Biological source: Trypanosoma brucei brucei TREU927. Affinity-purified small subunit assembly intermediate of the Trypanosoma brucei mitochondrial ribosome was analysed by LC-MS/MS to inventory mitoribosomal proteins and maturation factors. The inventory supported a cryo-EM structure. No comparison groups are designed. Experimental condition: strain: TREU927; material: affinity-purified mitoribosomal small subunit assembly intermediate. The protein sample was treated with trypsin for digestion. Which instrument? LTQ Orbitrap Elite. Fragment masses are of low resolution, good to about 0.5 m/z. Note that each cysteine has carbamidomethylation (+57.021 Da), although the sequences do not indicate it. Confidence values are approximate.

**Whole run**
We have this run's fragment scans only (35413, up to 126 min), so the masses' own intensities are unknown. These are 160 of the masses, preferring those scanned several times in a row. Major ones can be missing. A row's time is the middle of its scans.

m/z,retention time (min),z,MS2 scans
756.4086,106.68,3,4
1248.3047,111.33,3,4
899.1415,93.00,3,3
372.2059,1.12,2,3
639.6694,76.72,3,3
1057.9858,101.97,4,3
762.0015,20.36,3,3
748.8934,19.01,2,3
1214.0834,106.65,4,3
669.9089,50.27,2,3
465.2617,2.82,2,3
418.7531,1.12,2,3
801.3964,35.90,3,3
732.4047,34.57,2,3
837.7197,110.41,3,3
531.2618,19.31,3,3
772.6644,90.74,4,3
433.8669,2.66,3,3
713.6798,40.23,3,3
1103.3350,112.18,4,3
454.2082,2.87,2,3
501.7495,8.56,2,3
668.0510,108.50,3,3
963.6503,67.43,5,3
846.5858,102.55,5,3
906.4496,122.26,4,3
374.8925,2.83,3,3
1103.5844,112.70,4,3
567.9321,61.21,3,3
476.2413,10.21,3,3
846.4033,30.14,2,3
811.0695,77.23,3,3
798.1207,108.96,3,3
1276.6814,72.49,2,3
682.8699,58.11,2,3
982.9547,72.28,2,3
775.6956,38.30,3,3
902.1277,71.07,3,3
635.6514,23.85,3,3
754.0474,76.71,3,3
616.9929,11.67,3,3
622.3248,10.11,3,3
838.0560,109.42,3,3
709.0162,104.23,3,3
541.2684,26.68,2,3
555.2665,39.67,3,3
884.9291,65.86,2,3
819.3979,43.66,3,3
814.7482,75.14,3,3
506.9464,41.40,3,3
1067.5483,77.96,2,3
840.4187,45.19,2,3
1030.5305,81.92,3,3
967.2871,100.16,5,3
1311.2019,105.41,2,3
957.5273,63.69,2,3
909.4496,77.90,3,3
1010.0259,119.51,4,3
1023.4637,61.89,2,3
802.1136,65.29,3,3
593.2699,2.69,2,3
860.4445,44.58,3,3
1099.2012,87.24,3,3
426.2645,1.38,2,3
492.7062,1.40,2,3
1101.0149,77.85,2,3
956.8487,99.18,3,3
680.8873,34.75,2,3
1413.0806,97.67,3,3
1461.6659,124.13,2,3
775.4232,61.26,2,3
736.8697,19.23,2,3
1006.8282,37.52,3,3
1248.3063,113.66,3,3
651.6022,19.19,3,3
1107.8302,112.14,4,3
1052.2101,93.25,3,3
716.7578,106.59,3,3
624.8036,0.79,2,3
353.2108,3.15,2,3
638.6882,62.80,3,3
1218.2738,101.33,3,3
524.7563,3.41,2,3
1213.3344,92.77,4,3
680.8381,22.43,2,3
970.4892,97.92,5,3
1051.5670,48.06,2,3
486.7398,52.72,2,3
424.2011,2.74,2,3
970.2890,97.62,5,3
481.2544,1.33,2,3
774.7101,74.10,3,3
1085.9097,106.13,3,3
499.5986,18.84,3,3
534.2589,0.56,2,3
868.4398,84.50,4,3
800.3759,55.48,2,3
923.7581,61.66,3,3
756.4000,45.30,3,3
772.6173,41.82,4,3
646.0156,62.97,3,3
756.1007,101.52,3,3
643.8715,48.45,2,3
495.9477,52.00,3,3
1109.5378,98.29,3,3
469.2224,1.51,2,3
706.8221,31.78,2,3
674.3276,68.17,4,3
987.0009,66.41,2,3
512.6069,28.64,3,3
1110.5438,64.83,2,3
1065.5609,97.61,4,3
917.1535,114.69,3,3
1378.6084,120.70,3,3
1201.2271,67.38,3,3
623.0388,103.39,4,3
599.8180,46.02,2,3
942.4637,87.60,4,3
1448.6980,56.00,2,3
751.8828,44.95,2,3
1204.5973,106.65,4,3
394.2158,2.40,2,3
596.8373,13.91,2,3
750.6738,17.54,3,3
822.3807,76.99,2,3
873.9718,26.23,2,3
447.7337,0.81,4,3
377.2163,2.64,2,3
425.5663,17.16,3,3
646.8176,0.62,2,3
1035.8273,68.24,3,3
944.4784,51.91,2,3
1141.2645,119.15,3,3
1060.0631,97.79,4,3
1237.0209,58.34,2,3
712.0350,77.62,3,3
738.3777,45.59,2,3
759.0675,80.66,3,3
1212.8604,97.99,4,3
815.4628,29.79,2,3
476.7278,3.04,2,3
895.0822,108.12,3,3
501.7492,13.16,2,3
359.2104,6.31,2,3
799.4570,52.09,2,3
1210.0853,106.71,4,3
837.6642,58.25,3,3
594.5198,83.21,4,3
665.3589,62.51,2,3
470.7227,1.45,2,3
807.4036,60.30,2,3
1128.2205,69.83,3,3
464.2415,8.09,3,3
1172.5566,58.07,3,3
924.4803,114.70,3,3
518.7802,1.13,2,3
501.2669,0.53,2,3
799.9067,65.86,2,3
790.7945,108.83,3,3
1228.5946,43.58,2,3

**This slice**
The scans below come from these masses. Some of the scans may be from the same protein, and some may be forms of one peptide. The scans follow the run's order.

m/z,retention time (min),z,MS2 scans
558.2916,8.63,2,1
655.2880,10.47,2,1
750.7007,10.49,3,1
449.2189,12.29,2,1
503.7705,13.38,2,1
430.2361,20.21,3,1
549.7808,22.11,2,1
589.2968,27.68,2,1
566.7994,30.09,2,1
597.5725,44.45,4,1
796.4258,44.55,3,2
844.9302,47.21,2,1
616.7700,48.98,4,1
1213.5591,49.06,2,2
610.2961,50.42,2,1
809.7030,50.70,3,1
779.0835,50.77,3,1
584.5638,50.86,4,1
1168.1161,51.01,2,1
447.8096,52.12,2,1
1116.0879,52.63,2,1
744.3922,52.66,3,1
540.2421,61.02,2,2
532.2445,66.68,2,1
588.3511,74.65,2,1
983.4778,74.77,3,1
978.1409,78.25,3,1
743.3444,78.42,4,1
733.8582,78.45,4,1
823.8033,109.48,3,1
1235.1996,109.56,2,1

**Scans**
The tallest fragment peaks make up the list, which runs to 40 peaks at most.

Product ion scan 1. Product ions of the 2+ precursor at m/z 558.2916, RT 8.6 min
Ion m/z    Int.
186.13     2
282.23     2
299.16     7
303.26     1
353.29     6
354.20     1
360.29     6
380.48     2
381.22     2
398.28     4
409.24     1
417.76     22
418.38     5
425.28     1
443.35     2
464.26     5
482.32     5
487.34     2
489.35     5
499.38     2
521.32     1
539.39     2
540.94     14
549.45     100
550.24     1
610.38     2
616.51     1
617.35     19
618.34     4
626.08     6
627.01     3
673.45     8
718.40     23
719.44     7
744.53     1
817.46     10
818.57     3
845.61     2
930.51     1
ID: QGLVTGAEGQR, high
From: SAM-dependent MTase RsmB/NOP-type domain-containing protein (Tb11.01.8230, Q381D3)
Assigned peaks: b2 at 186.13 | b3-NH3 at 282.23 | b3 at 299.16 | y2 at 303.26 | y3 at 360.29 | b4-NH3 at 381.22 | b4 at 398.28 | b5-NH3 at 482.32 | y4 at 489.35 | b5 at 499.38 | parent-H2O 2+ at 549.45 | b7-NH3 at 610.38 | y6 at 617.35 | y6 13C at 618.34 | y7 at 718.40 | y7 13C at 719.44 | y8 at 817.46 | y8 13C at 818.57

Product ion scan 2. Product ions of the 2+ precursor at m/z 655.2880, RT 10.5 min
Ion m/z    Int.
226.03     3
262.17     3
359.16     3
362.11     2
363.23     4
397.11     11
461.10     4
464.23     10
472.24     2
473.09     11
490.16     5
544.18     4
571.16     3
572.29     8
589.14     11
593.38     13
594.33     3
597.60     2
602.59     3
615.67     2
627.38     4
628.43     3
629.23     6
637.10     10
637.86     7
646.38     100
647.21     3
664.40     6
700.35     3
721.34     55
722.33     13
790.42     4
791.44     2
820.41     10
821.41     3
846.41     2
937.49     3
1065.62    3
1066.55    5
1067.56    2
ID: QDDMVGAETTSR, high
From: SAM-dependent MTase RsmB/NOP-type domain-containing protein (Tb11.01.8230, Q381D3)
Assigned peaks: b2-H2O at 226.03 | y2 at 262.17 | b3 at 359.16 | y3 at 363.23 | y4 at 464.23 | b4-H2O at 472.24 | b4-NH3 at 473.09 | b4 at 490.16 | b5-H2O at 571.16 | b5-NH3 at 572.29 | b5 at 589.14 | y5 at 593.38 | y5 13C at 594.33 | b6-NH3 at 629.23 | parent-H2O 2+ at 646.38 | y6 at 664.40 | b7-NH3 at 700.35 | y7 at 721.34 | y7 13C at 722.33 | y8 at 820.41 | y8 13C at 821.41 | b8 at 846.41 | y10 at 1066.55 | y10 13C at 1067.56

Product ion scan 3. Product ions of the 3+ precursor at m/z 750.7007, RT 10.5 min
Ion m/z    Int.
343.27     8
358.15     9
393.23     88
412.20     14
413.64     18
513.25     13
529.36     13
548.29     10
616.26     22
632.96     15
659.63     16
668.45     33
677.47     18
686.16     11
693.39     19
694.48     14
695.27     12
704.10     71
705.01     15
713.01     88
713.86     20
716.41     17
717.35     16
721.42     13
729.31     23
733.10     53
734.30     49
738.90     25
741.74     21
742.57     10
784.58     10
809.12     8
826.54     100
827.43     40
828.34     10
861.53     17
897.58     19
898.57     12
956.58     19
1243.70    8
ID: QQLQHSTGGGSGGSAAPLSPEQR, fairly high
From: Chaperone protein DNAJ, putative (Tb07.29K4.130, Q57VU5)
Assigned peaks: b7 2+ at 412.20 | y4 at 529.36 | y5 at 616.26 | b14-H2O 2+ at 632.96 | b15-H2O 2+ at 668.45 | y15 2+ at 686.16 | b16-H2O 2+ at 704.10 | b16 2+ at 713.01 | y6 at 729.31 | y7 at 826.54 | y7 13C at 827.43 | b19 2+ at 861.53 | y8 at 897.58 | y8 13C at 898.57

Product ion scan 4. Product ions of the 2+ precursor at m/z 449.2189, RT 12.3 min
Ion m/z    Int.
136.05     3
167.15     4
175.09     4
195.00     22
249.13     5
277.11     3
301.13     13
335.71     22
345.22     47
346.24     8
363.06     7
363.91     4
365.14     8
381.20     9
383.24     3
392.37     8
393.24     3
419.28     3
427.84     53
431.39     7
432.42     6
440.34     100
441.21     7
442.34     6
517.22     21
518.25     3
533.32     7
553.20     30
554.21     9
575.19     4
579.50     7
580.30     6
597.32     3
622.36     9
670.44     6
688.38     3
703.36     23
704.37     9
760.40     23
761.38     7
ID: HGWGDIGR, high
From: SAM-dependent MTase RsmB/NOP-type domain-containing protein (Tb11.01.8230, Q381D3)
Assigned peaks: a2 at 167.15 | y1 at 175.09 | b2 at 195.00 | y3 at 345.22 | b3-H2O at 363.06 | b3 at 381.20 | parent-H2O 2+ at 440.34 | y5 at 517.22 | y5 13C at 518.25 | b5 at 553.20 | b5 13C at 554.21 | y6 at 703.36 | y6 13C at 704.37 | y7 at 760.40 | y7 13C at 761.38

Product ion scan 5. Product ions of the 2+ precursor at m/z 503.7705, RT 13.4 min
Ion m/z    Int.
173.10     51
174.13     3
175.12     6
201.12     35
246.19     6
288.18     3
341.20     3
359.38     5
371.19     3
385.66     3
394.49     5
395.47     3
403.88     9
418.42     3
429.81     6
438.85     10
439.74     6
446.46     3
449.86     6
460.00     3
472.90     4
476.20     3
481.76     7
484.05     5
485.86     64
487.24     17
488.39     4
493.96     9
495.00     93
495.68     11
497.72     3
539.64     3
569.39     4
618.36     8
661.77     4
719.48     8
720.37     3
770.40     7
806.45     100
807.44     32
ID: TVSTMQLAR, high
From: SAM-dependent MTase RsmB/NOP-type domain-containing protein (Tb11.01.8230, Q381D3)
Assigned peaks: a2 at 173.10 | y1 at 175.12 | b2 at 201.12 | y2 at 246.19 | b3 at 288.18 | y3-H2O at 341.20 | y3 at 359.38 | b4-H2O at 371.19 | y7 2+ at 403.88 | y4 at 487.24 | y4 13C at 488.39 | parent-H2O 2+ at 495.00 | parent-NH3 2+ at 495.68 | y5 at 618.36 | y6 at 719.48 | y6 13C at 720.37 | y7 at 806.45 | y7 13C at 807.44

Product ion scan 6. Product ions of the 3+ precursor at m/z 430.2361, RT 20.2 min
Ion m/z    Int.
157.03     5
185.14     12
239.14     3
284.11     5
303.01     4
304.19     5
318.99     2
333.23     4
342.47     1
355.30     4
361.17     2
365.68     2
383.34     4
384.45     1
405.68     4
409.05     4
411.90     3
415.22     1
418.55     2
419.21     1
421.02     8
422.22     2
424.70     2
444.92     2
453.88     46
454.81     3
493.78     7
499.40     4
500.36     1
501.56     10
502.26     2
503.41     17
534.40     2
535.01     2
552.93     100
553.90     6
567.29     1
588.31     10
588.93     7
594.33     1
ID: LAVVPGGCFGRR, high
From: Uncharacterized protein (Tb05.6E7.450, Q57UA2)
Assigned peaks: b2 at 185.14 | b3 at 284.11 | b4 at 383.34 | b4 13C at 384.45 | y8 2+ at 453.88 | y9 2+ at 503.41 | y10 2+ at 552.93 | y11 2+ at 588.31 | b7 at 594.33

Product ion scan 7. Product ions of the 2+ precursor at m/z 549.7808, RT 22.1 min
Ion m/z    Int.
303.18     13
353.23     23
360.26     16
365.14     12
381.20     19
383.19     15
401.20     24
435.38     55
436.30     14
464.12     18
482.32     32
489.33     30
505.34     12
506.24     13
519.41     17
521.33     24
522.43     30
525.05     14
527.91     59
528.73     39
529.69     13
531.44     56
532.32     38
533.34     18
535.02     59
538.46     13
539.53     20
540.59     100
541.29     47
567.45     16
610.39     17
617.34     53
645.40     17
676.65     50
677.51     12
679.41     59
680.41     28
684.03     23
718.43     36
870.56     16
Relative to scan 1, the neutral mass is about 17.02 Da lighter. Shared peaks include scan 1's y2, y3, y4, y6 and y7. Shifted by that mass: that scan's b4 to 381.20, b5 to 482.32.
ID: (-17.03)-QGLVTGAEGQR, high
From: SAM-dependent MTase RsmB/NOP-type domain-containing protein (Tb11.01.8230, Q381D3)
Assigned peaks: y2 at 303.18 | a4 at 353.23 | y3 at 360.26 | b4 at 381.20 | b5 at 482.32 | y4 at 489.33 | b6-H2O at 521.33 | parent-H2O 2+ at 540.59 | b7 at 610.39 | y6 at 617.34 | y7 at 718.43

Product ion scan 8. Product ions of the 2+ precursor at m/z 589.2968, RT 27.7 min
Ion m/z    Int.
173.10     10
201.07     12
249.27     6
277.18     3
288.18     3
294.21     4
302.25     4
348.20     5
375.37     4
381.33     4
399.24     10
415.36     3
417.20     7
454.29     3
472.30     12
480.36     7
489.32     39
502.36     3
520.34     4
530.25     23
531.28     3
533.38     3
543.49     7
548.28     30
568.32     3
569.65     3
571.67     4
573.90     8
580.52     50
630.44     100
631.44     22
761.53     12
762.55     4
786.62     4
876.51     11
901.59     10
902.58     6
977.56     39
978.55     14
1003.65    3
ID: SITDMPSASLR, high
From: SAM-dependent MTase RsmB/NOP-type domain-containing protein (Tb11.01.8230, Q381D3)
Assigned peaks: a2 at 173.10 | b2 at 201.07 | y2 at 288.18 | b3 at 302.25 | y3 at 375.37 | y7 2+ at 381.33 | b4-H2O at 399.24 | b4 at 417.20 | y9 2+ at 489.32 | a5 at 520.34 | b5-H2O at 530.25 | b5-H2O 13C at 531.28 | y5 at 533.38 | b5 at 548.28 | parent-H2O 2+ at 580.52 | y6 at 630.44 | y6 13C at 631.44 | y7 at 761.53 | y7 13C at 762.55 | y8 at 876.51 | y9 at 977.56 | y9 13C at 978.55 | b10 at 1003.65

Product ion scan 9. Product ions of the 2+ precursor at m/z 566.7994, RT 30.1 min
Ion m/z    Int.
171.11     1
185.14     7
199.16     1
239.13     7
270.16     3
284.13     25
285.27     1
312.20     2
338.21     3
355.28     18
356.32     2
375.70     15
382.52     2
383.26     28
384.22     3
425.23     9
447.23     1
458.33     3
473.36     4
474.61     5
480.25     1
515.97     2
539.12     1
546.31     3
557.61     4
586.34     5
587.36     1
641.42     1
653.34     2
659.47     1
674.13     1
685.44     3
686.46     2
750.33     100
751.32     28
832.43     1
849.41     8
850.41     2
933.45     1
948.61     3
Compared with scan 6, this peptide measures about 156.10 Da lighter. Recurring here: scan 6's b2, b3 and b4. Shifted by that mass, divided by the ion's charge: that scan's y8 2+ to 375.70 (y7 2+ here), y9 2+ to 425.23 (y8 2+ here), y10 2+ to 474.61 (y9 2+ here).
ID: LAVVPGGCFGR, high
From: Uncharacterized protein (Tb05.6E7.450, Q57UA2)
Assigned peaks: b2 at 185.14 | b3 at 284.13 | a4 at 355.28 | y7 2+ at 375.70 | b4 at 383.26 | b4 13C at 384.22 | y8 2+ at 425.23 | y9 2+ at 474.61 | y6 at 653.34 | y7 at 750.33 | y7 13C at 751.32 | y8 at 849.41 | y8 13C at 850.41 | y9 at 948.61

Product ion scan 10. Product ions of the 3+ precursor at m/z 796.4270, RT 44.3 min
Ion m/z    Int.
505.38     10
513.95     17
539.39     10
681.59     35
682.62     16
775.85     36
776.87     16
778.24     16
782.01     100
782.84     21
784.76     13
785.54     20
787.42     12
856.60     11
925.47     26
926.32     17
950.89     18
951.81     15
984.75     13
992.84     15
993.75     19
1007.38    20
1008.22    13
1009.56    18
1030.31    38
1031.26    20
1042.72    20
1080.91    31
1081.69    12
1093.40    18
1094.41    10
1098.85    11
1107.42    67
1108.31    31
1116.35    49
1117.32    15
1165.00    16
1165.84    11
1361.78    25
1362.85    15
ID: RATPLPAYRPPQSYLMGLAER, high
From: Uncharacterized protein (Tb05.6E7.450, Q57UA2)
Assigned peaks: b9 2+ at 513.95 | b5 at 539.39 | y12 2+ at 681.59 | b15 2+ at 856.60 | y16 2+ at 925.47 | b17 2+ at 950.89 | b18 2+ at 1007.38 | b9-NH3 at 1009.56 | y18 2+ at 1030.31 | b19 2+ at 1042.72 | y19 2+ at 1080.91 | b20 2+ at 1107.42 | y20 2+ at 1116.35 | y12 at 1361.78 | y12 13C at 1362.85

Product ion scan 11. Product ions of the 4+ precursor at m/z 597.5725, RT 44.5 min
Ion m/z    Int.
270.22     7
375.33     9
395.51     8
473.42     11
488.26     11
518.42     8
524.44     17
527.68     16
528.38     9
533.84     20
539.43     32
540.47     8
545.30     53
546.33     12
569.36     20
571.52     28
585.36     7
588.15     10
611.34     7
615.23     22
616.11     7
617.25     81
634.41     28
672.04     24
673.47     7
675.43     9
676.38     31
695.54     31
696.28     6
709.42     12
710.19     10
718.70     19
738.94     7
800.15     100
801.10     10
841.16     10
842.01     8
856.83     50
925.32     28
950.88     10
The same neutral mass as scan 10, at another charge and at about the same time. Shared peaks include that scan's b5, b15 2+, b17 2+ and y16 2+.
ID: RATPLPAYRPPQSYLMGLAER, high
From: Uncharacterized protein (Tb05.6E7.450, Q57UA2)
Assigned peaks: b5 2+ at 270.22 | y3 at 375.33 | y7 2+ at 395.51 | y4 at 488.26 | y5-NH3 at 528.38 | b14 3+ at 533.84 | b5 at 539.43 | b5 13C at 540.47 | y5 at 545.30 | y5 13C at 546.33 | b15 3+ at 571.52 | b16 3+ at 615.23 | y16 3+ at 617.25 | b17 3+ at 634.41 | b18 3+ at 672.04 | y6 at 676.38 | b19 3+ at 695.54 | b13-H2O 2+ at 709.42 | b13 2+ at 718.70 | b14 2+ at 800.15 | y14 2+ at 841.16 | b15 2+ at 856.83 | y16 2+ at 925.32 | b17 2+ at 950.88

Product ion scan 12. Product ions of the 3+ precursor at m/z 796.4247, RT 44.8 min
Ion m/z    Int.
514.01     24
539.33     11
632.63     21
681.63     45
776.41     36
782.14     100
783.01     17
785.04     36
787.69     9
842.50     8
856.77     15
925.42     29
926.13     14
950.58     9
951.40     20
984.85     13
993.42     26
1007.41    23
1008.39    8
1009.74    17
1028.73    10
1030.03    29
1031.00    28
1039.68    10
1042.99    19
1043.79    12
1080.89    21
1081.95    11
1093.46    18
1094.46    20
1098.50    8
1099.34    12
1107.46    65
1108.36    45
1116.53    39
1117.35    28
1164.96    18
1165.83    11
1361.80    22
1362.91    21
Same precursor as scan 10. The peaks in common include that scan's b19 2+, b20 2+, y12, y12 2+, y16 2+, y18 2+, y19 2+ and y20 2+.
ID: RATPLPAYRPPQSYLMGLAER, high
From: Uncharacterized protein (Tb05.6E7.450, Q57UA2)
Assigned peaks: b9 2+ at 514.01 | b5 at 539.33 | y11 2+ at 632.63 | y12 2+ at 681.63 | a8 at 842.50 | b15 2+ at 856.77 | y16 2+ at 925.42 | b17 2+ at 950.58 | b18 2+ at 1007.41 | y18 2+ at 1030.03 | y9 at 1039.68 | b19 2+ at 1042.99 | y19 2+ at 1080.89 | b20 2+ at 1107.46 | y20 2+ at 1116.53 | y12 at 1361.80 | y12 13C at 1362.91

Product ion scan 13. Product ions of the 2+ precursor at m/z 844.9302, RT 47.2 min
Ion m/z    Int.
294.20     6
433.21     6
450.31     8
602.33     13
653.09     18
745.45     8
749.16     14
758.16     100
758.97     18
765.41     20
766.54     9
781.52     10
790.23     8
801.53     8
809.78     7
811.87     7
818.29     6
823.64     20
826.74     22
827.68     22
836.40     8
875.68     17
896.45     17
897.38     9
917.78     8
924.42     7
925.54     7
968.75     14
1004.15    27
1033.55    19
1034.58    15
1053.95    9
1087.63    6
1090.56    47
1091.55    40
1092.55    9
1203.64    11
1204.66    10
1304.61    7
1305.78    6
ID: SSPLTIGHMYWLQR, high
From: SAM-dependent MTase RsmB/NOP-type domain-containing protein (Tb11.01.8230, Q381D3)
Assigned peaks: y4 at 602.33 | y10 2+ at 653.09 | y12 2+ or b13 2+ at 758.16 | y5 at 765.41 | y5 13C at 766.54 | y13 2+ at 801.53 | y6 at 896.45 | y6 13C at 897.38 | b9 at 924.42 | y7 at 1033.55 | y7 13C at 1034.58 | b10 at 1087.63 | y8 at 1090.56 | y8 13C at 1091.55 | y9 at 1203.64 | y9 13C at 1204.66 | y10 at 1304.61 | y10 13C at 1305.78

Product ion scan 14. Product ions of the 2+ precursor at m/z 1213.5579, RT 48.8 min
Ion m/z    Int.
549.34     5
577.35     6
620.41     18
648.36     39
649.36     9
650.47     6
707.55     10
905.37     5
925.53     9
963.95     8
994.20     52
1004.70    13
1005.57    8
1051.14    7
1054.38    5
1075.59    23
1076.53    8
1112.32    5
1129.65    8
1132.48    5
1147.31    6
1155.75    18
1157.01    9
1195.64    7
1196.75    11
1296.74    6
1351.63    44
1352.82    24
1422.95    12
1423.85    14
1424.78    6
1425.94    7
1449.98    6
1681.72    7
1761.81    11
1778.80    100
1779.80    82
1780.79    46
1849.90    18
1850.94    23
ID: YYIHAPCVAPLSEFASNSDER, high
From: Uncharacterized protein (Tb05.6E7.450, Q57UA2)
Assigned peaks: a4 at 549.34 | b4 at 577.35 | y5 or a5 at 620.41 | b5 at 648.36 | b5 13C at 649.36 | y6 at 707.55 | b7 at 905.37 | y8 at 925.53 | y18 2+ at 994.20 | b8 at 1004.70 | b8 13C at 1005.57 | y9 at 1054.38 | b9 at 1075.59 | b9 13C at 1076.53 | y20 2+ at 1132.48 | y12 at 1351.63 | y12 13C at 1352.82 | y13 at 1422.95 | y15 at 1681.72 | y16-NH3 at 1761.81 | y16 at 1778.80 | y16 13C at 1779.80 | y17 at 1849.90 | y17 13C at 1850.94

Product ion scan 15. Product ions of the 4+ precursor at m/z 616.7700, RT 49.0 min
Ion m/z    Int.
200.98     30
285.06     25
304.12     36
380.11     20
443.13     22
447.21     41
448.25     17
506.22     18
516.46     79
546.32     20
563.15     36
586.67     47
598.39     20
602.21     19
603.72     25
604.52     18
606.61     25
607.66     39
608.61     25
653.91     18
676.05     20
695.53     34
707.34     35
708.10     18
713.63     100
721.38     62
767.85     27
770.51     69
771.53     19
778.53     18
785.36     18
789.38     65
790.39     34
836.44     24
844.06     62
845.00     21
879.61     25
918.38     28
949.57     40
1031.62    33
ID: YYIHAPCVAPLSEFASNSDER + a calcium ion in place of two protons (+37.947 Da) (site open), fairly high
From: Uncharacterized protein (Tb05.6E7.450, Q57UA2)
Assigned peaks: y2 at 304.12 | y4 at 506.22 | b10 2+ at 586.67 | y5-H2O at 602.21 | y12 2+ at 695.53 | y6 at 707.34 | y19 3+ at 713.63 | y20 3+ at 767.85 | b13 2+ at 770.51 | y7 at 778.53 | b14 2+ at 844.06 | b15 2+ at 879.61

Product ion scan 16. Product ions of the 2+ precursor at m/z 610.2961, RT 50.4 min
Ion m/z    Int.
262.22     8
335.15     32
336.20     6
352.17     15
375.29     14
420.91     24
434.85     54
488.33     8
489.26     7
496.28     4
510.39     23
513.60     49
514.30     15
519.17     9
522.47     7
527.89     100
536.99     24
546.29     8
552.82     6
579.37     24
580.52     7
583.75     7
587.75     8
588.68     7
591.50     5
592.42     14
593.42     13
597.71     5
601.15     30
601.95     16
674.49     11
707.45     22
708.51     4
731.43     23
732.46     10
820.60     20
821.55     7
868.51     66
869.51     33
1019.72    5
ID: RSLMWGHWF, high
From: Uncharacterized protein (Tb05.6E7.450, Q57UA2)
Assigned peaks: y2 at 352.17 | b7 2+ at 434.85 | b4 at 488.33 | b8 2+ at 527.89 | y4 at 546.29 | parent-H2O 2+ at 601.15 | b5 at 674.49 | b6 at 731.43 | b7 at 868.51 | b7 13C at 869.51

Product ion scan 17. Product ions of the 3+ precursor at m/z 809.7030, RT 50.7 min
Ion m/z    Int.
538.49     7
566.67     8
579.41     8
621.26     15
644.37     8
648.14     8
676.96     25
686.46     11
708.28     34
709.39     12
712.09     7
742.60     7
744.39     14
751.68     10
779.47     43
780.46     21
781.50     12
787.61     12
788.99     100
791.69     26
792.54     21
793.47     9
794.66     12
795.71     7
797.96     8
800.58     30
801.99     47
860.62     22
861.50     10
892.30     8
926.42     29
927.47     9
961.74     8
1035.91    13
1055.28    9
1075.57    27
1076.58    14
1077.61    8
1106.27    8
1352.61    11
ID: YYIHAPCVAPLSEFASN(+0.98)SDER, fairly high
From: Uncharacterized protein (Tb05.6E7.450, Q57UA2)
Assigned peaks: b9 2+ at 538.49 | y5 at 621.26 | y12 2+ at 676.96 | y6 at 708.28 | y6 13C at 709.39 | b13-H2O 2+ at 742.60 | b13 2+ at 751.68 | y7 at 779.47 | y7 13C at 780.46 | b15 2+ at 860.62 | y8 at 926.42 | y8 13C at 927.47 | b17 2+ at 961.74 | b9 at 1075.57 | b9 13C at 1076.58 | y12 at 1352.61

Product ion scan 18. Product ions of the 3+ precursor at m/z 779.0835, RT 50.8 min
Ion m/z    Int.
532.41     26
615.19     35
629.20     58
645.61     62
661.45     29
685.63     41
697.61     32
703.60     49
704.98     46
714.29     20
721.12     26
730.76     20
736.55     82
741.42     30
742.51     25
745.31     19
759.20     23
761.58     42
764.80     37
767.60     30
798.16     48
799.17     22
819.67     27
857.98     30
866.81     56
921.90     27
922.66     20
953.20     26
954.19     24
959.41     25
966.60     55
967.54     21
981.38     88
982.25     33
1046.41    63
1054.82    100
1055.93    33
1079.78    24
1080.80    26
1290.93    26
ID: GAVFTQHPAHPLLFSAELFPR, high
From: SAM-dependent MTase RsmB/NOP-type domain-containing protein (Tb11.01.8230, Q381D3)
Assigned peaks: y4 at 532.41 | b12 2+ at 629.20 | y11 2+ at 645.61 | y5 at 661.45 | b13 2+ at 685.63 | y18 3+ at 703.60 | y12 2+ at 714.29 | b20 3+ at 721.12 | y19 3+ at 736.55 | b7 at 741.42 | b14 2+ at 759.20 | y14 2+ at 798.16 | y15 2+ at 866.81 | b18 2+ at 959.41 | y8 at 966.60 | y8 13C at 967.54 | y17 2+ at 981.38 | y18 2+ at 1054.82 | y9 at 1079.78

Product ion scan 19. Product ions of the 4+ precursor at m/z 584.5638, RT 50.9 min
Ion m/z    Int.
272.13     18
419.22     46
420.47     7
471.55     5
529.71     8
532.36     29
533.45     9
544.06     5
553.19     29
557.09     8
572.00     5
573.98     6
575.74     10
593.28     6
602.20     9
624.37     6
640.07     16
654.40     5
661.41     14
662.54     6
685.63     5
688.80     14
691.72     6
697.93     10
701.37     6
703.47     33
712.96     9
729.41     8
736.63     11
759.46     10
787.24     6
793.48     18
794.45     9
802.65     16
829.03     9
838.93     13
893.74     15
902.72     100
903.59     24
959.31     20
The same neutral mass as scan 18, at another charge and at about the same time. Recurring here: scan 18's b13 2+, b18 2+, y4, y5, y18 3+ and y19 3+.
ID: GAVFTQHPAHPLLFSAELFPR, high
From: SAM-dependent MTase RsmB/NOP-type domain-containing protein (Tb11.01.8230, Q381D3)
Assigned peaks: y2 at 272.13 | y3 at 419.22 | y4 at 532.36 | y4 13C at 533.45 | b17 3+ at 602.20 | b18 3+ at 640.07 | y5 at 661.41 | y5 13C at 662.54 | b13 2+ at 685.63 | b19 3+ at 688.80 | y18 3+ at 703.47 | y19 3+ at 736.63 | b15-H2O 2+ at 793.48 | b15 2+ at 802.65 | b16-H2O 2+ at 829.03 | b17-H2O 2+ at 893.74 | b17 2+ at 902.72 | b18 2+ at 959.31

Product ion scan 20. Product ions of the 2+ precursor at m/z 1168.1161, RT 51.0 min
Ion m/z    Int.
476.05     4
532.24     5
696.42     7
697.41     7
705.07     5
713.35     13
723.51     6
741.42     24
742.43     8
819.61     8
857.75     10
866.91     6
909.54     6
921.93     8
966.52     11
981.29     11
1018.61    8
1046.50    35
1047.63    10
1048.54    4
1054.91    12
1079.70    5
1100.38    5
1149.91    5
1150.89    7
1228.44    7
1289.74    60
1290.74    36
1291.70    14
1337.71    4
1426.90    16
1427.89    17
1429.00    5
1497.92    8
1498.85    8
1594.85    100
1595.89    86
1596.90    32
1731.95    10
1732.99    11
The same neutral mass as scan 18, at another charge and at about the same time. The peaks in common include scan 18's b7, y4, y8, y9, y17 2+ and y18 2+.
ID: GAVFTQHPAHPLLFSAELFPR, high
From: SAM-dependent MTase RsmB/NOP-type domain-containing protein (Tb11.01.8230, Q381D3)
Assigned peaks: y4 at 532.24 | y12-H2O 2+ at 705.07 | a7 at 713.35 | b7-H2O at 723.51 | b7 at 741.42 | b7 13C at 742.43 | y7 at 819.61 | y15-H2O 2+ at 857.75 | b9 at 909.54 | y8 at 966.52 | y17 2+ at 981.29 | a10 at 1018.61 | b10 at 1046.50 | b10 13C at 1047.63 | y18 2+ at 1054.91 | y9 at 1079.70 | y11 at 1289.74 | y11 13C at 1290.74 | y12 at 1426.90 | y12 13C at 1427.89 | y13 at 1497.92 | b14-H2O at 1498.85 | y14 at 1594.85 | y14 13C at 1595.89 | y15 at 1731.95 | y15 13C at 1732.99

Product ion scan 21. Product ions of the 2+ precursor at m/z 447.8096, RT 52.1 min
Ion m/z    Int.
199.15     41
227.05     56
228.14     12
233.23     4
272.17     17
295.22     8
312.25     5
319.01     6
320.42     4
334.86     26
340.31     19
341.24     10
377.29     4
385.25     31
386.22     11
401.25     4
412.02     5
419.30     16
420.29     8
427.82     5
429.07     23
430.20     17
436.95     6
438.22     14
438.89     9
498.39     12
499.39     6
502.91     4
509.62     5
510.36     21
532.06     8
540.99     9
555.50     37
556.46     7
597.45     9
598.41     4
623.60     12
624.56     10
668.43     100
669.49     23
ID: LLLGLLPR, high
From: Chaperone protein DNAJ, putative (Tb07.29K4.130, Q57VU5)
Assigned peaks: a2 at 199.15 | b2 at 227.05 | y2 at 272.17 | a3 at 312.25 | y6 2+ at 334.86 | b3 at 340.31 | y3 at 385.25 | y3 13C at 386.22 | parent-H2O 2+ at 438.89 | y4 at 498.39 | y4 13C at 499.39 | b5 at 510.36 | y5 at 555.50 | y5 13C at 556.46 | b6 at 623.60 | y6 at 668.43 | y6 13C at 669.49

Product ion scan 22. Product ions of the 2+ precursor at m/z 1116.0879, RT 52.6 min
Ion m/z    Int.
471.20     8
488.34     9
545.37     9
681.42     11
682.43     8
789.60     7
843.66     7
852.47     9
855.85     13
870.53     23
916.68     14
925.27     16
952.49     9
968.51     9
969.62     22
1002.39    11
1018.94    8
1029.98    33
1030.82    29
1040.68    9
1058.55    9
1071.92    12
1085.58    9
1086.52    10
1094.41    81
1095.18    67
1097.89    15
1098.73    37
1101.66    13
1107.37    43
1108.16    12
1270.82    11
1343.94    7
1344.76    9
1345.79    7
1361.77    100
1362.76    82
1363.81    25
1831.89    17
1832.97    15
Against scan 12, this peptide measures about 156.09 Da lighter. Shared peaks include that scan's y12, y12 2+, y16 2+ and y18 2+.
ID: ATPLPAYRPPQSYLMGLAER, fairly high
From: Uncharacterized protein (Tb05.6E7.450, Q57UA2)
Assigned peaks: y4-NH3 at 471.20 | y4 at 488.34 | y5 at 545.37 | y12 2+ at 681.42 | y7 at 789.60 | b8-H2O at 852.47 | b8 at 870.53 | y16 2+ at 925.27 | y8 at 952.49 | y18 2+ at 1029.98 | parent-H2O 2+ at 1107.37 | y12-H2O at 1343.94 | y12-NH3 at 1344.76 | y12-NH3 13C at 1345.79 | y12 at 1361.77 | y12 13C at 1362.76 | y16-NH3 at 1831.89 | y16-NH3 13C at 1832.97

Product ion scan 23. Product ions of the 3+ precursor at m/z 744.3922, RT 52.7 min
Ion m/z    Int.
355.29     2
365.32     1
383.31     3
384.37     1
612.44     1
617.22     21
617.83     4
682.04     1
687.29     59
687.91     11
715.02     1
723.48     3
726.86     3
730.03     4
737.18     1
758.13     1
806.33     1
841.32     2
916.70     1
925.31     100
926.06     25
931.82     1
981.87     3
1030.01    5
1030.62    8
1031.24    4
Against scan 12, this peptide measures about 156.10 Da lighter. The peaks in common include scan 12's y16 2+ and y18 2+. Moved by the same mass: scan 12's b5 to 383.31 (b4 here).
ID: ATPLPAYRPPQSYLMGLAER, low
From: Uncharacterized protein (Tb05.6E7.450, Q57UA2), if the peptide is right
Assigned peaks: b4 at 383.31 | y16 3+ at 617.22 | y18 3+ at 687.29 | y14 2+ at 841.32 | y16 2+ at 925.31 | y17 2+ at 981.87 | y18 2+ at 1030.01

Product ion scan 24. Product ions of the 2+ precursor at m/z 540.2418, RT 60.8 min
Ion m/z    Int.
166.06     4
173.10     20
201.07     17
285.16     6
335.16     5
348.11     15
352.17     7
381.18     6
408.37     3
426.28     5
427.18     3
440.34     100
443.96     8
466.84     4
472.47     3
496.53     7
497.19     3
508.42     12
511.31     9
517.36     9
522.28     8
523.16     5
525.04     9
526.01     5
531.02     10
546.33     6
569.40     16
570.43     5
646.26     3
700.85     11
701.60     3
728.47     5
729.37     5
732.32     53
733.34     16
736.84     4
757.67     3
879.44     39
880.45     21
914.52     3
Compared with scan 16, the neutral mass is about 140.11 Da lighter. The peaks in common include that scan's y2 and y4. Moved by the same mass: scan 16's b4 to 348.11 (b3 here), b7 to 728.47 (b6 here).
ID: SLM(+15.99)WGHWF, high
From: Uncharacterized protein (Tb05.6E7.450, Q57UA2)
Assigned peaks: y1 at 166.06 | a2 at 173.10 | b2 at 201.07 | y2-NH3 at 335.16 | b3 at 348.11 | y2 at 352.17 | y6 2+ at 440.34 | parent-H2O 2+ at 531.02 | y4 at 546.33 | b6 at 728.47 | y5 at 732.32 | y5 13C at 733.34 | y6 at 879.44 | y6 13C at 880.45 | b7 at 914.52

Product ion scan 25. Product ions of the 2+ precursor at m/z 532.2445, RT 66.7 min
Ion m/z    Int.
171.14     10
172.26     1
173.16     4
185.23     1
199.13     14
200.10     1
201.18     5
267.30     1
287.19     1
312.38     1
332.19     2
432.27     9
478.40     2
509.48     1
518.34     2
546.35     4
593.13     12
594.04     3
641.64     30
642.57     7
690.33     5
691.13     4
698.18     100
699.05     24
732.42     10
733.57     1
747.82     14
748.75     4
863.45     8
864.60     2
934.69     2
Relative to scan 24, this peptide measures about 15.99 Da lighter. Shared peaks include that scan's b2, y4 and y5. Shifted by that mass, divided by the ion's charge: that scan's b3 to 332.19, y6 to 863.45, y6 2+ to 432.27.
ID: SLMWGHWF, fairly high
From: Uncharacterized protein (Tb05.6E7.450, Q57UA2)
Assigned peaks: a2 at 173.16 | b2 at 201.18 | b3 at 332.19 | y6 2+ at 432.27 | b4 at 518.34 | y4 at 546.35 | y5 at 732.42 | y5 13C at 733.57 | y6 at 863.45 | y6 13C at 864.60

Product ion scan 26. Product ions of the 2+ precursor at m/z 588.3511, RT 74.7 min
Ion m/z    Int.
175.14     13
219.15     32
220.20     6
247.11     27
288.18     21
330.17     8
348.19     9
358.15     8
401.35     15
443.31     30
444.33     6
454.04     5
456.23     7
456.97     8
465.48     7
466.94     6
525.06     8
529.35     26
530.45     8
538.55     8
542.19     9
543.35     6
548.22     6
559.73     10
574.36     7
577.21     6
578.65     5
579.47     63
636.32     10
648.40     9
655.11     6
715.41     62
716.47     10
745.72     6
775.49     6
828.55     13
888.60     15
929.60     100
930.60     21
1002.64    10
ID: FVTLWQLLR, high
From: SAM-dependent MTase RsmB/NOP-type domain-containing protein (Tb11.01.8230, Q381D3)
Assigned peaks: y1 at 175.14 | a2 at 219.15 | b2 at 247.11 | y2 at 288.18 | b3-H2O at 330.17 | b3 at 348.19 | y5 2+ at 358.15 | y3 at 401.35 | b4-H2O at 443.31 | b4-H2O 13C at 444.33 | y7 2+ at 465.48 | y4 at 529.35 | y4 13C at 530.45 | parent-H2O 2+ at 579.47 | y5 at 715.41 | y5 13C at 716.47 | b6 at 775.49 | y6 at 828.55 | b7 at 888.60 | y7 at 929.60 | y7 13C at 930.60

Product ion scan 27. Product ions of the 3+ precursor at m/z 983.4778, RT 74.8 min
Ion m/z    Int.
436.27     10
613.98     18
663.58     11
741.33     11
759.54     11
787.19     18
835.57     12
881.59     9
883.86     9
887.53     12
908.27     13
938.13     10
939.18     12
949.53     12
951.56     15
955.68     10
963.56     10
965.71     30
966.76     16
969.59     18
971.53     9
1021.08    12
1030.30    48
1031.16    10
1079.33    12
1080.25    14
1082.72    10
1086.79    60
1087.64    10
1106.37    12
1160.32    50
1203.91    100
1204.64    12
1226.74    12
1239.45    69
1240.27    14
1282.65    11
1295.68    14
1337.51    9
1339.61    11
ID: EAASLASFLEDEISCVPEVSGVHQVM(+15.99)K, fairly high
From: SAM-dependent MTase RsmB/NOP-type domain-containing protein (Tb11.01.8230, Q381D3)
Assigned peaks: y11 2+ at 613.98 | y12 2+ at 663.58 | y14 2+ at 787.19 | y16 2+ at 908.27 | y17 2+ at 965.71 | y18-H2O 2+ at 1021.08 | y18 2+ at 1030.30 | y19 2+ at 1086.79 | y20 2+ at 1160.32 | y21 2+ at 1203.91 | y11 at 1226.74 | y22 2+ at 1239.45 | y23 2+ at 1295.68 | y24 2+ at 1339.61

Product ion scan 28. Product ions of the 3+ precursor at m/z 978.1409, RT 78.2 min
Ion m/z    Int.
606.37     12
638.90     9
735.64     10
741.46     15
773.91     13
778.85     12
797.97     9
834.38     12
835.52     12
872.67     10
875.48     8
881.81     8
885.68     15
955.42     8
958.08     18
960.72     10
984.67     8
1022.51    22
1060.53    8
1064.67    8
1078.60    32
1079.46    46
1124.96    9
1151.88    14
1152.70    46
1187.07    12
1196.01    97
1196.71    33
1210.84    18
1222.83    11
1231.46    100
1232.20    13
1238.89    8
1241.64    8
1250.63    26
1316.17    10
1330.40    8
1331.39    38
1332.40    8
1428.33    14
Relative to scan 27, this peptide measures about 16.01 Da lighter. Shifted by that mass, divided by the ion's charge: that scan's y11 to 1210.84, y14 2+ to 778.85, y19 2+ to 1078.60, y21 2+ to 1196.01, y22 2+ to 1231.46.
ID: EAASLASFLEDEISCVPEVSGVHQVMK, high
From: SAM-dependent MTase RsmB/NOP-type domain-containing protein (Tb11.01.8230, Q381D3)
Assigned peaks: y17 3+ at 638.90 | y13 2+ at 735.64 | y6 at 741.46 | y14 2+ at 778.85 | y15 2+ at 835.52 | b9-H2O at 872.67 | y8 at 885.68 | y9 at 984.67 | y19 2+ at 1078.60 | y21 2+ at 1196.01 | y11 at 1210.84 | y22 2+ at 1231.46 | y24 2+ at 1331.39

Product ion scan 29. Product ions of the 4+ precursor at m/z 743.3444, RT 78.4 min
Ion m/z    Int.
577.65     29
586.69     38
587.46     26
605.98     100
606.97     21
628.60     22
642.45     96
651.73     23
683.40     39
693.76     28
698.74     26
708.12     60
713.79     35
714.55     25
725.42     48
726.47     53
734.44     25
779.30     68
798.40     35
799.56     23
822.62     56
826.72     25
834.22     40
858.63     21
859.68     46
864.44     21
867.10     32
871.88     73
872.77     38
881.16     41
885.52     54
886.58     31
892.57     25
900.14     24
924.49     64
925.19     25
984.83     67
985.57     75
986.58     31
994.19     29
ID: EAASLASFLEDEISCVPEVSGVHQVMK + a calcium ion in place of two protons (+37.947 Da) (site open), low
From: SAM-dependent MTase RsmB/NOP-type domain-containing protein (Tb11.01.8230, Q381D3), if the peptide is right
Assigned peaks: y5 at 642.45 | b13 2+ at 708.12 | y14 2+ at 779.30 | y7 at 798.40 | y15-H2O 2+ at 826.72 | b16 2+ at 881.16 | y8 at 885.52 | y8 13C at 886.58 | y16 2+ at 900.14 | y25 3+ at 924.49 | b18 2+ at 994.19

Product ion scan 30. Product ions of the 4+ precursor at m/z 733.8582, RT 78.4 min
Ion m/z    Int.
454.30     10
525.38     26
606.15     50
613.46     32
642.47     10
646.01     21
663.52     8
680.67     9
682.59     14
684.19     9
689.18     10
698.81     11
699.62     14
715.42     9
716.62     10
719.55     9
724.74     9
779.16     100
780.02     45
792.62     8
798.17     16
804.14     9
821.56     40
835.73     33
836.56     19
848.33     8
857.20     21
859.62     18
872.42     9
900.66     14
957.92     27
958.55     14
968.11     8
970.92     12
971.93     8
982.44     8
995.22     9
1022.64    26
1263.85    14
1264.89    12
Against scan 27, the neutral mass is about 16.01 Da lighter. Shifted by that mass, divided by the ion's charge: that scan's y11 2+ to 606.15, y14 2+ to 779.16, y17 2+ to 957.92.
ID: EAASLASFLEDEISCVPEVSGVHQVMK, fairly high
From: SAM-dependent MTase RsmB/NOP-type domain-containing protein (Tb11.01.8230, Q381D3)
Assigned peaks: b5-H2O at 454.30 | y11 2+ at 606.15 | y5 at 642.47 | b13 2+ at 689.18 | y19 3+ at 719.55 | y14 2+ at 779.16 | y22 3+ at 821.56 | y15 2+ at 835.73 | b9-H2O at 872.42 | y17 2+ at 957.92

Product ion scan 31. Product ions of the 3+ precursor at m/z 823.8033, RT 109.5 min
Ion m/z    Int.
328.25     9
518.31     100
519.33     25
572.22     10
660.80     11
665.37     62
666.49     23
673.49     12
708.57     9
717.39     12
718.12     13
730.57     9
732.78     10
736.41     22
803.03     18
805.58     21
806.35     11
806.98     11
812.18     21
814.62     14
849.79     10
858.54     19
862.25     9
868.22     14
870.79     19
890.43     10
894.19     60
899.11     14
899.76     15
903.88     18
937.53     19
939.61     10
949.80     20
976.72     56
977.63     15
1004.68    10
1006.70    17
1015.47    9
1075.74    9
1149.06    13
ID: LVDIMTGPPGLLLIVNSAFPFVR, fairly high
From: SAM-dependent MTase RsmB/NOP-type domain-containing protein (Tb11.01.8230, Q381D3)
Assigned peaks: b3 at 328.25 | y4 at 518.31 | y4 13C at 519.33 | b5 at 572.22 | b13 2+ at 660.80 | y5 at 665.37 | y5 13C at 666.49 | b6 at 673.49 | b14-H2O 2+ at 708.57 | b14 2+ at 717.39 | y6 at 736.41 | b17-H2O 2+ at 858.54 | y16 2+ at 870.79 | b18-H2O 2+ at 894.19 | y17 2+ at 899.11 | y8 at 937.53 | y18 2+ at 949.80 | b19 2+ at 976.72

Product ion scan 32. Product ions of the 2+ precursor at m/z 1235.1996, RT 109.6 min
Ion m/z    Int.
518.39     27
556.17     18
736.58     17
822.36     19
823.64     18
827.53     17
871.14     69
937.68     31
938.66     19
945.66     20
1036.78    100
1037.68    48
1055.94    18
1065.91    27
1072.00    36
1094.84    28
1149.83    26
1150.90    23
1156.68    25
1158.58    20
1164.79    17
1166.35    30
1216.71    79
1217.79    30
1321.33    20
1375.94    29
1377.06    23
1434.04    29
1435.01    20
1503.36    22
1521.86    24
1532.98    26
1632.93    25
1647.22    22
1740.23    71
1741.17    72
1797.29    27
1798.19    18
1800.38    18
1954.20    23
The same neutral mass as scan 31, in a different charge state and at about the same time. Shared peaks include that scan's y4, y6 and y8.
ID: LVDIMTGPPGLLLIVNSAFPFVR, high
From: SAM-dependent MTase RsmB/NOP-type domain-containing protein (Tb11.01.8230, Q381D3)
Assigned peaks: y4 at 518.39 | y6 at 736.58 | y15 2+ at 822.36 | y7 at 823.64 | b8 at 827.53 | y8 at 937.68 | y8 13C at 938.66 | y9 at 1036.78 | y9 13C at 1037.68 | y20 2+ at 1072.00 | b11 at 1094.84 | y10 at 1149.83 | y10 13C at 1150.90 | y12 at 1375.94 | y12 13C at 1377.06 | b14 at 1434.04 | b14 13C at 1435.01 | b15 at 1532.98 | b16 at 1647.22 | y16 at 1740.23 | y16 13C at 1741.17 | y17 at 1797.29 | y17 13C at 1798.19

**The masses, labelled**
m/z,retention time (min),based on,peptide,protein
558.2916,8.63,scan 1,QGLVTGAEGQR,SAM-dependent MTase RsmB/NOP-type domain-containing protein (Q381D3)
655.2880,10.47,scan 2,QDDMVGAETTSR,SAM-dependent MTase RsmB/NOP-type domain-containing protein (Q381D3)
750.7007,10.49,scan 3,QQLQHSTGGGSGGSAAPLSPEQR,Tb07.29K4.130
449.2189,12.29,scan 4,HGWGDIGR,SAM-dependent MTase RsmB/NOP-type domain-containing protein (Q381D3)
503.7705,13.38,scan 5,TVSTMQLAR,SAM-dependent MTase RsmB/NOP-type domain-containing protein (Q381D3)
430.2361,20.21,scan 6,LAVVPGGCFGRR,Tb05.6E7.450
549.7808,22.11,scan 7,(-17.03)-QGLVTGAEGQR,SAM-dependent MTase RsmB/NOP-type domain-containing protein (Q381D3)
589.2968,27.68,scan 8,SITDMPSASLR,SAM-dependent MTase RsmB/NOP-type domain-containing protein (Q381D3)
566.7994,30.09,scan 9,LAVVPGGCFGR,Tb05.6E7.450
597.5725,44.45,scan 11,RATPLPAYRPPQSYLMGLAER,Tb05.6E7.450
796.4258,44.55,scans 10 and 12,RATPLPAYRPPQSYLMGLAER,Tb05.6E7.450
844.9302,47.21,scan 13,SSPLTIGHMYWLQR,SAM-dependent MTase RsmB/NOP-type domain-containing protein (Q381D3)
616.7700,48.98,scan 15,YYIHAPCVAPLSEFASNSDER with a calcium ion in place of two protons (+37.947 Da) (unlocalised),Tb05.6E7.450
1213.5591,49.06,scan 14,YYIHAPCVAPLSEFASNSDER,Tb05.6E7.450
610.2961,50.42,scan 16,RSLMWGHWF,Tb05.6E7.450
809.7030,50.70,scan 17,YYIHAPCVAPLSEFASN(+0.98)SDER,Tb05.6E7.450
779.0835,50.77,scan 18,GAVFTQHPAHPLLFSAELFPR,SAM-dependent MTase RsmB/NOP-type domain-containing protein (Q381D3)
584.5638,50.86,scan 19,GAVFTQHPAHPLLFSAELFPR,SAM-dependent MTase RsmB/NOP-type domain-containing protein (Q381D3)
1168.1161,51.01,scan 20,GAVFTQHPAHPLLFSAELFPR,SAM-dependent MTase RsmB/NOP-type domain-containing protein (Q381D3)
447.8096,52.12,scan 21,LLLGLLPR,Tb07.29K4.130
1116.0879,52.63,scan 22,ATPLPAYRPPQSYLMGLAER,Tb05.6E7.450
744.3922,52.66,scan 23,ATPLPAYRPPQSYLMGLAER (uncertain),"Tb05.6E7.450, if the peptide is right"
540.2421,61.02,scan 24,SLM(+15.99)WGHWF,Tb05.6E7.450
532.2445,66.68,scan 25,SLMWGHWF,Tb05.6E7.450
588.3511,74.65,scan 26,FVTLWQLLR,SAM-dependent MTase RsmB/NOP-type domain-containing protein (Q381D3)
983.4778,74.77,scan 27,EAASLASFLEDEISCVPEVSGVHQVM(+15.99)K,SAM-dependent MTase RsmB/NOP-type domain-containing protein (Q381D3)
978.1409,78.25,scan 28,EAASLASFLEDEISCVPEVSGVHQVMK,SAM-dependent MTase RsmB/NOP-type domain-containing protein (Q381D3)
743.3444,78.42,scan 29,EAASLASFLEDEISCVPEVSGVHQVMK with a calcium ion in place of two protons (+37.947 Da); the site is not settled (only a guess),"SAM-dependent MTase RsmB/NOP-type domain-containing protein (Q381D3), if the peptide is right"
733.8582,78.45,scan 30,EAASLASFLEDEISCVPEVSGVHQVMK,SAM-dependent MTase RsmB/NOP-type domain-containing protein (Q381D3)
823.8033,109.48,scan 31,LVDIMTGPPGLLLIVNSAFPFVR,SAM-dependent MTase RsmB/NOP-type domain-containing protein (Q381D3)
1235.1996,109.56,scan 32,LVDIMTGPPGLLLIVNSAFPFVR,SAM-dependent MTase RsmB/NOP-type domain-containing protein (Q381D3)

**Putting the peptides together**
- Scans 1, 2, 4, 5, 7, 8, 13, 18, 19, 20, 26, 27, 28, 30, 31 and 32: 10 peptides of SAM-dependent MTase RsmB/NOP-type domain-containing protein (Tb11.01.8230, Q381D3). These scans cover residues 21-39, 101-109, 158-200, 211-231 and 269-321 of its 1068 residues. Scan 29 may belong here too.
- Scans 3 and 21: 2 peptides of Chaperone protein DNAJ, putative (Tb07.29K4.130, Q57VU5). These scans cover residues 251-273 and 283-290 of its 778 residues.
- Scans 6, 9, 10, 11, 12, 14, 15, 16, 17, 22, 24 and 25: 7 peptides of Uncharacterized protein (Tb05.6E7.450, Q57UA2). These scans cover residues 195-215 and 230-270 of its 270 residues. Scan 23 may belong here too.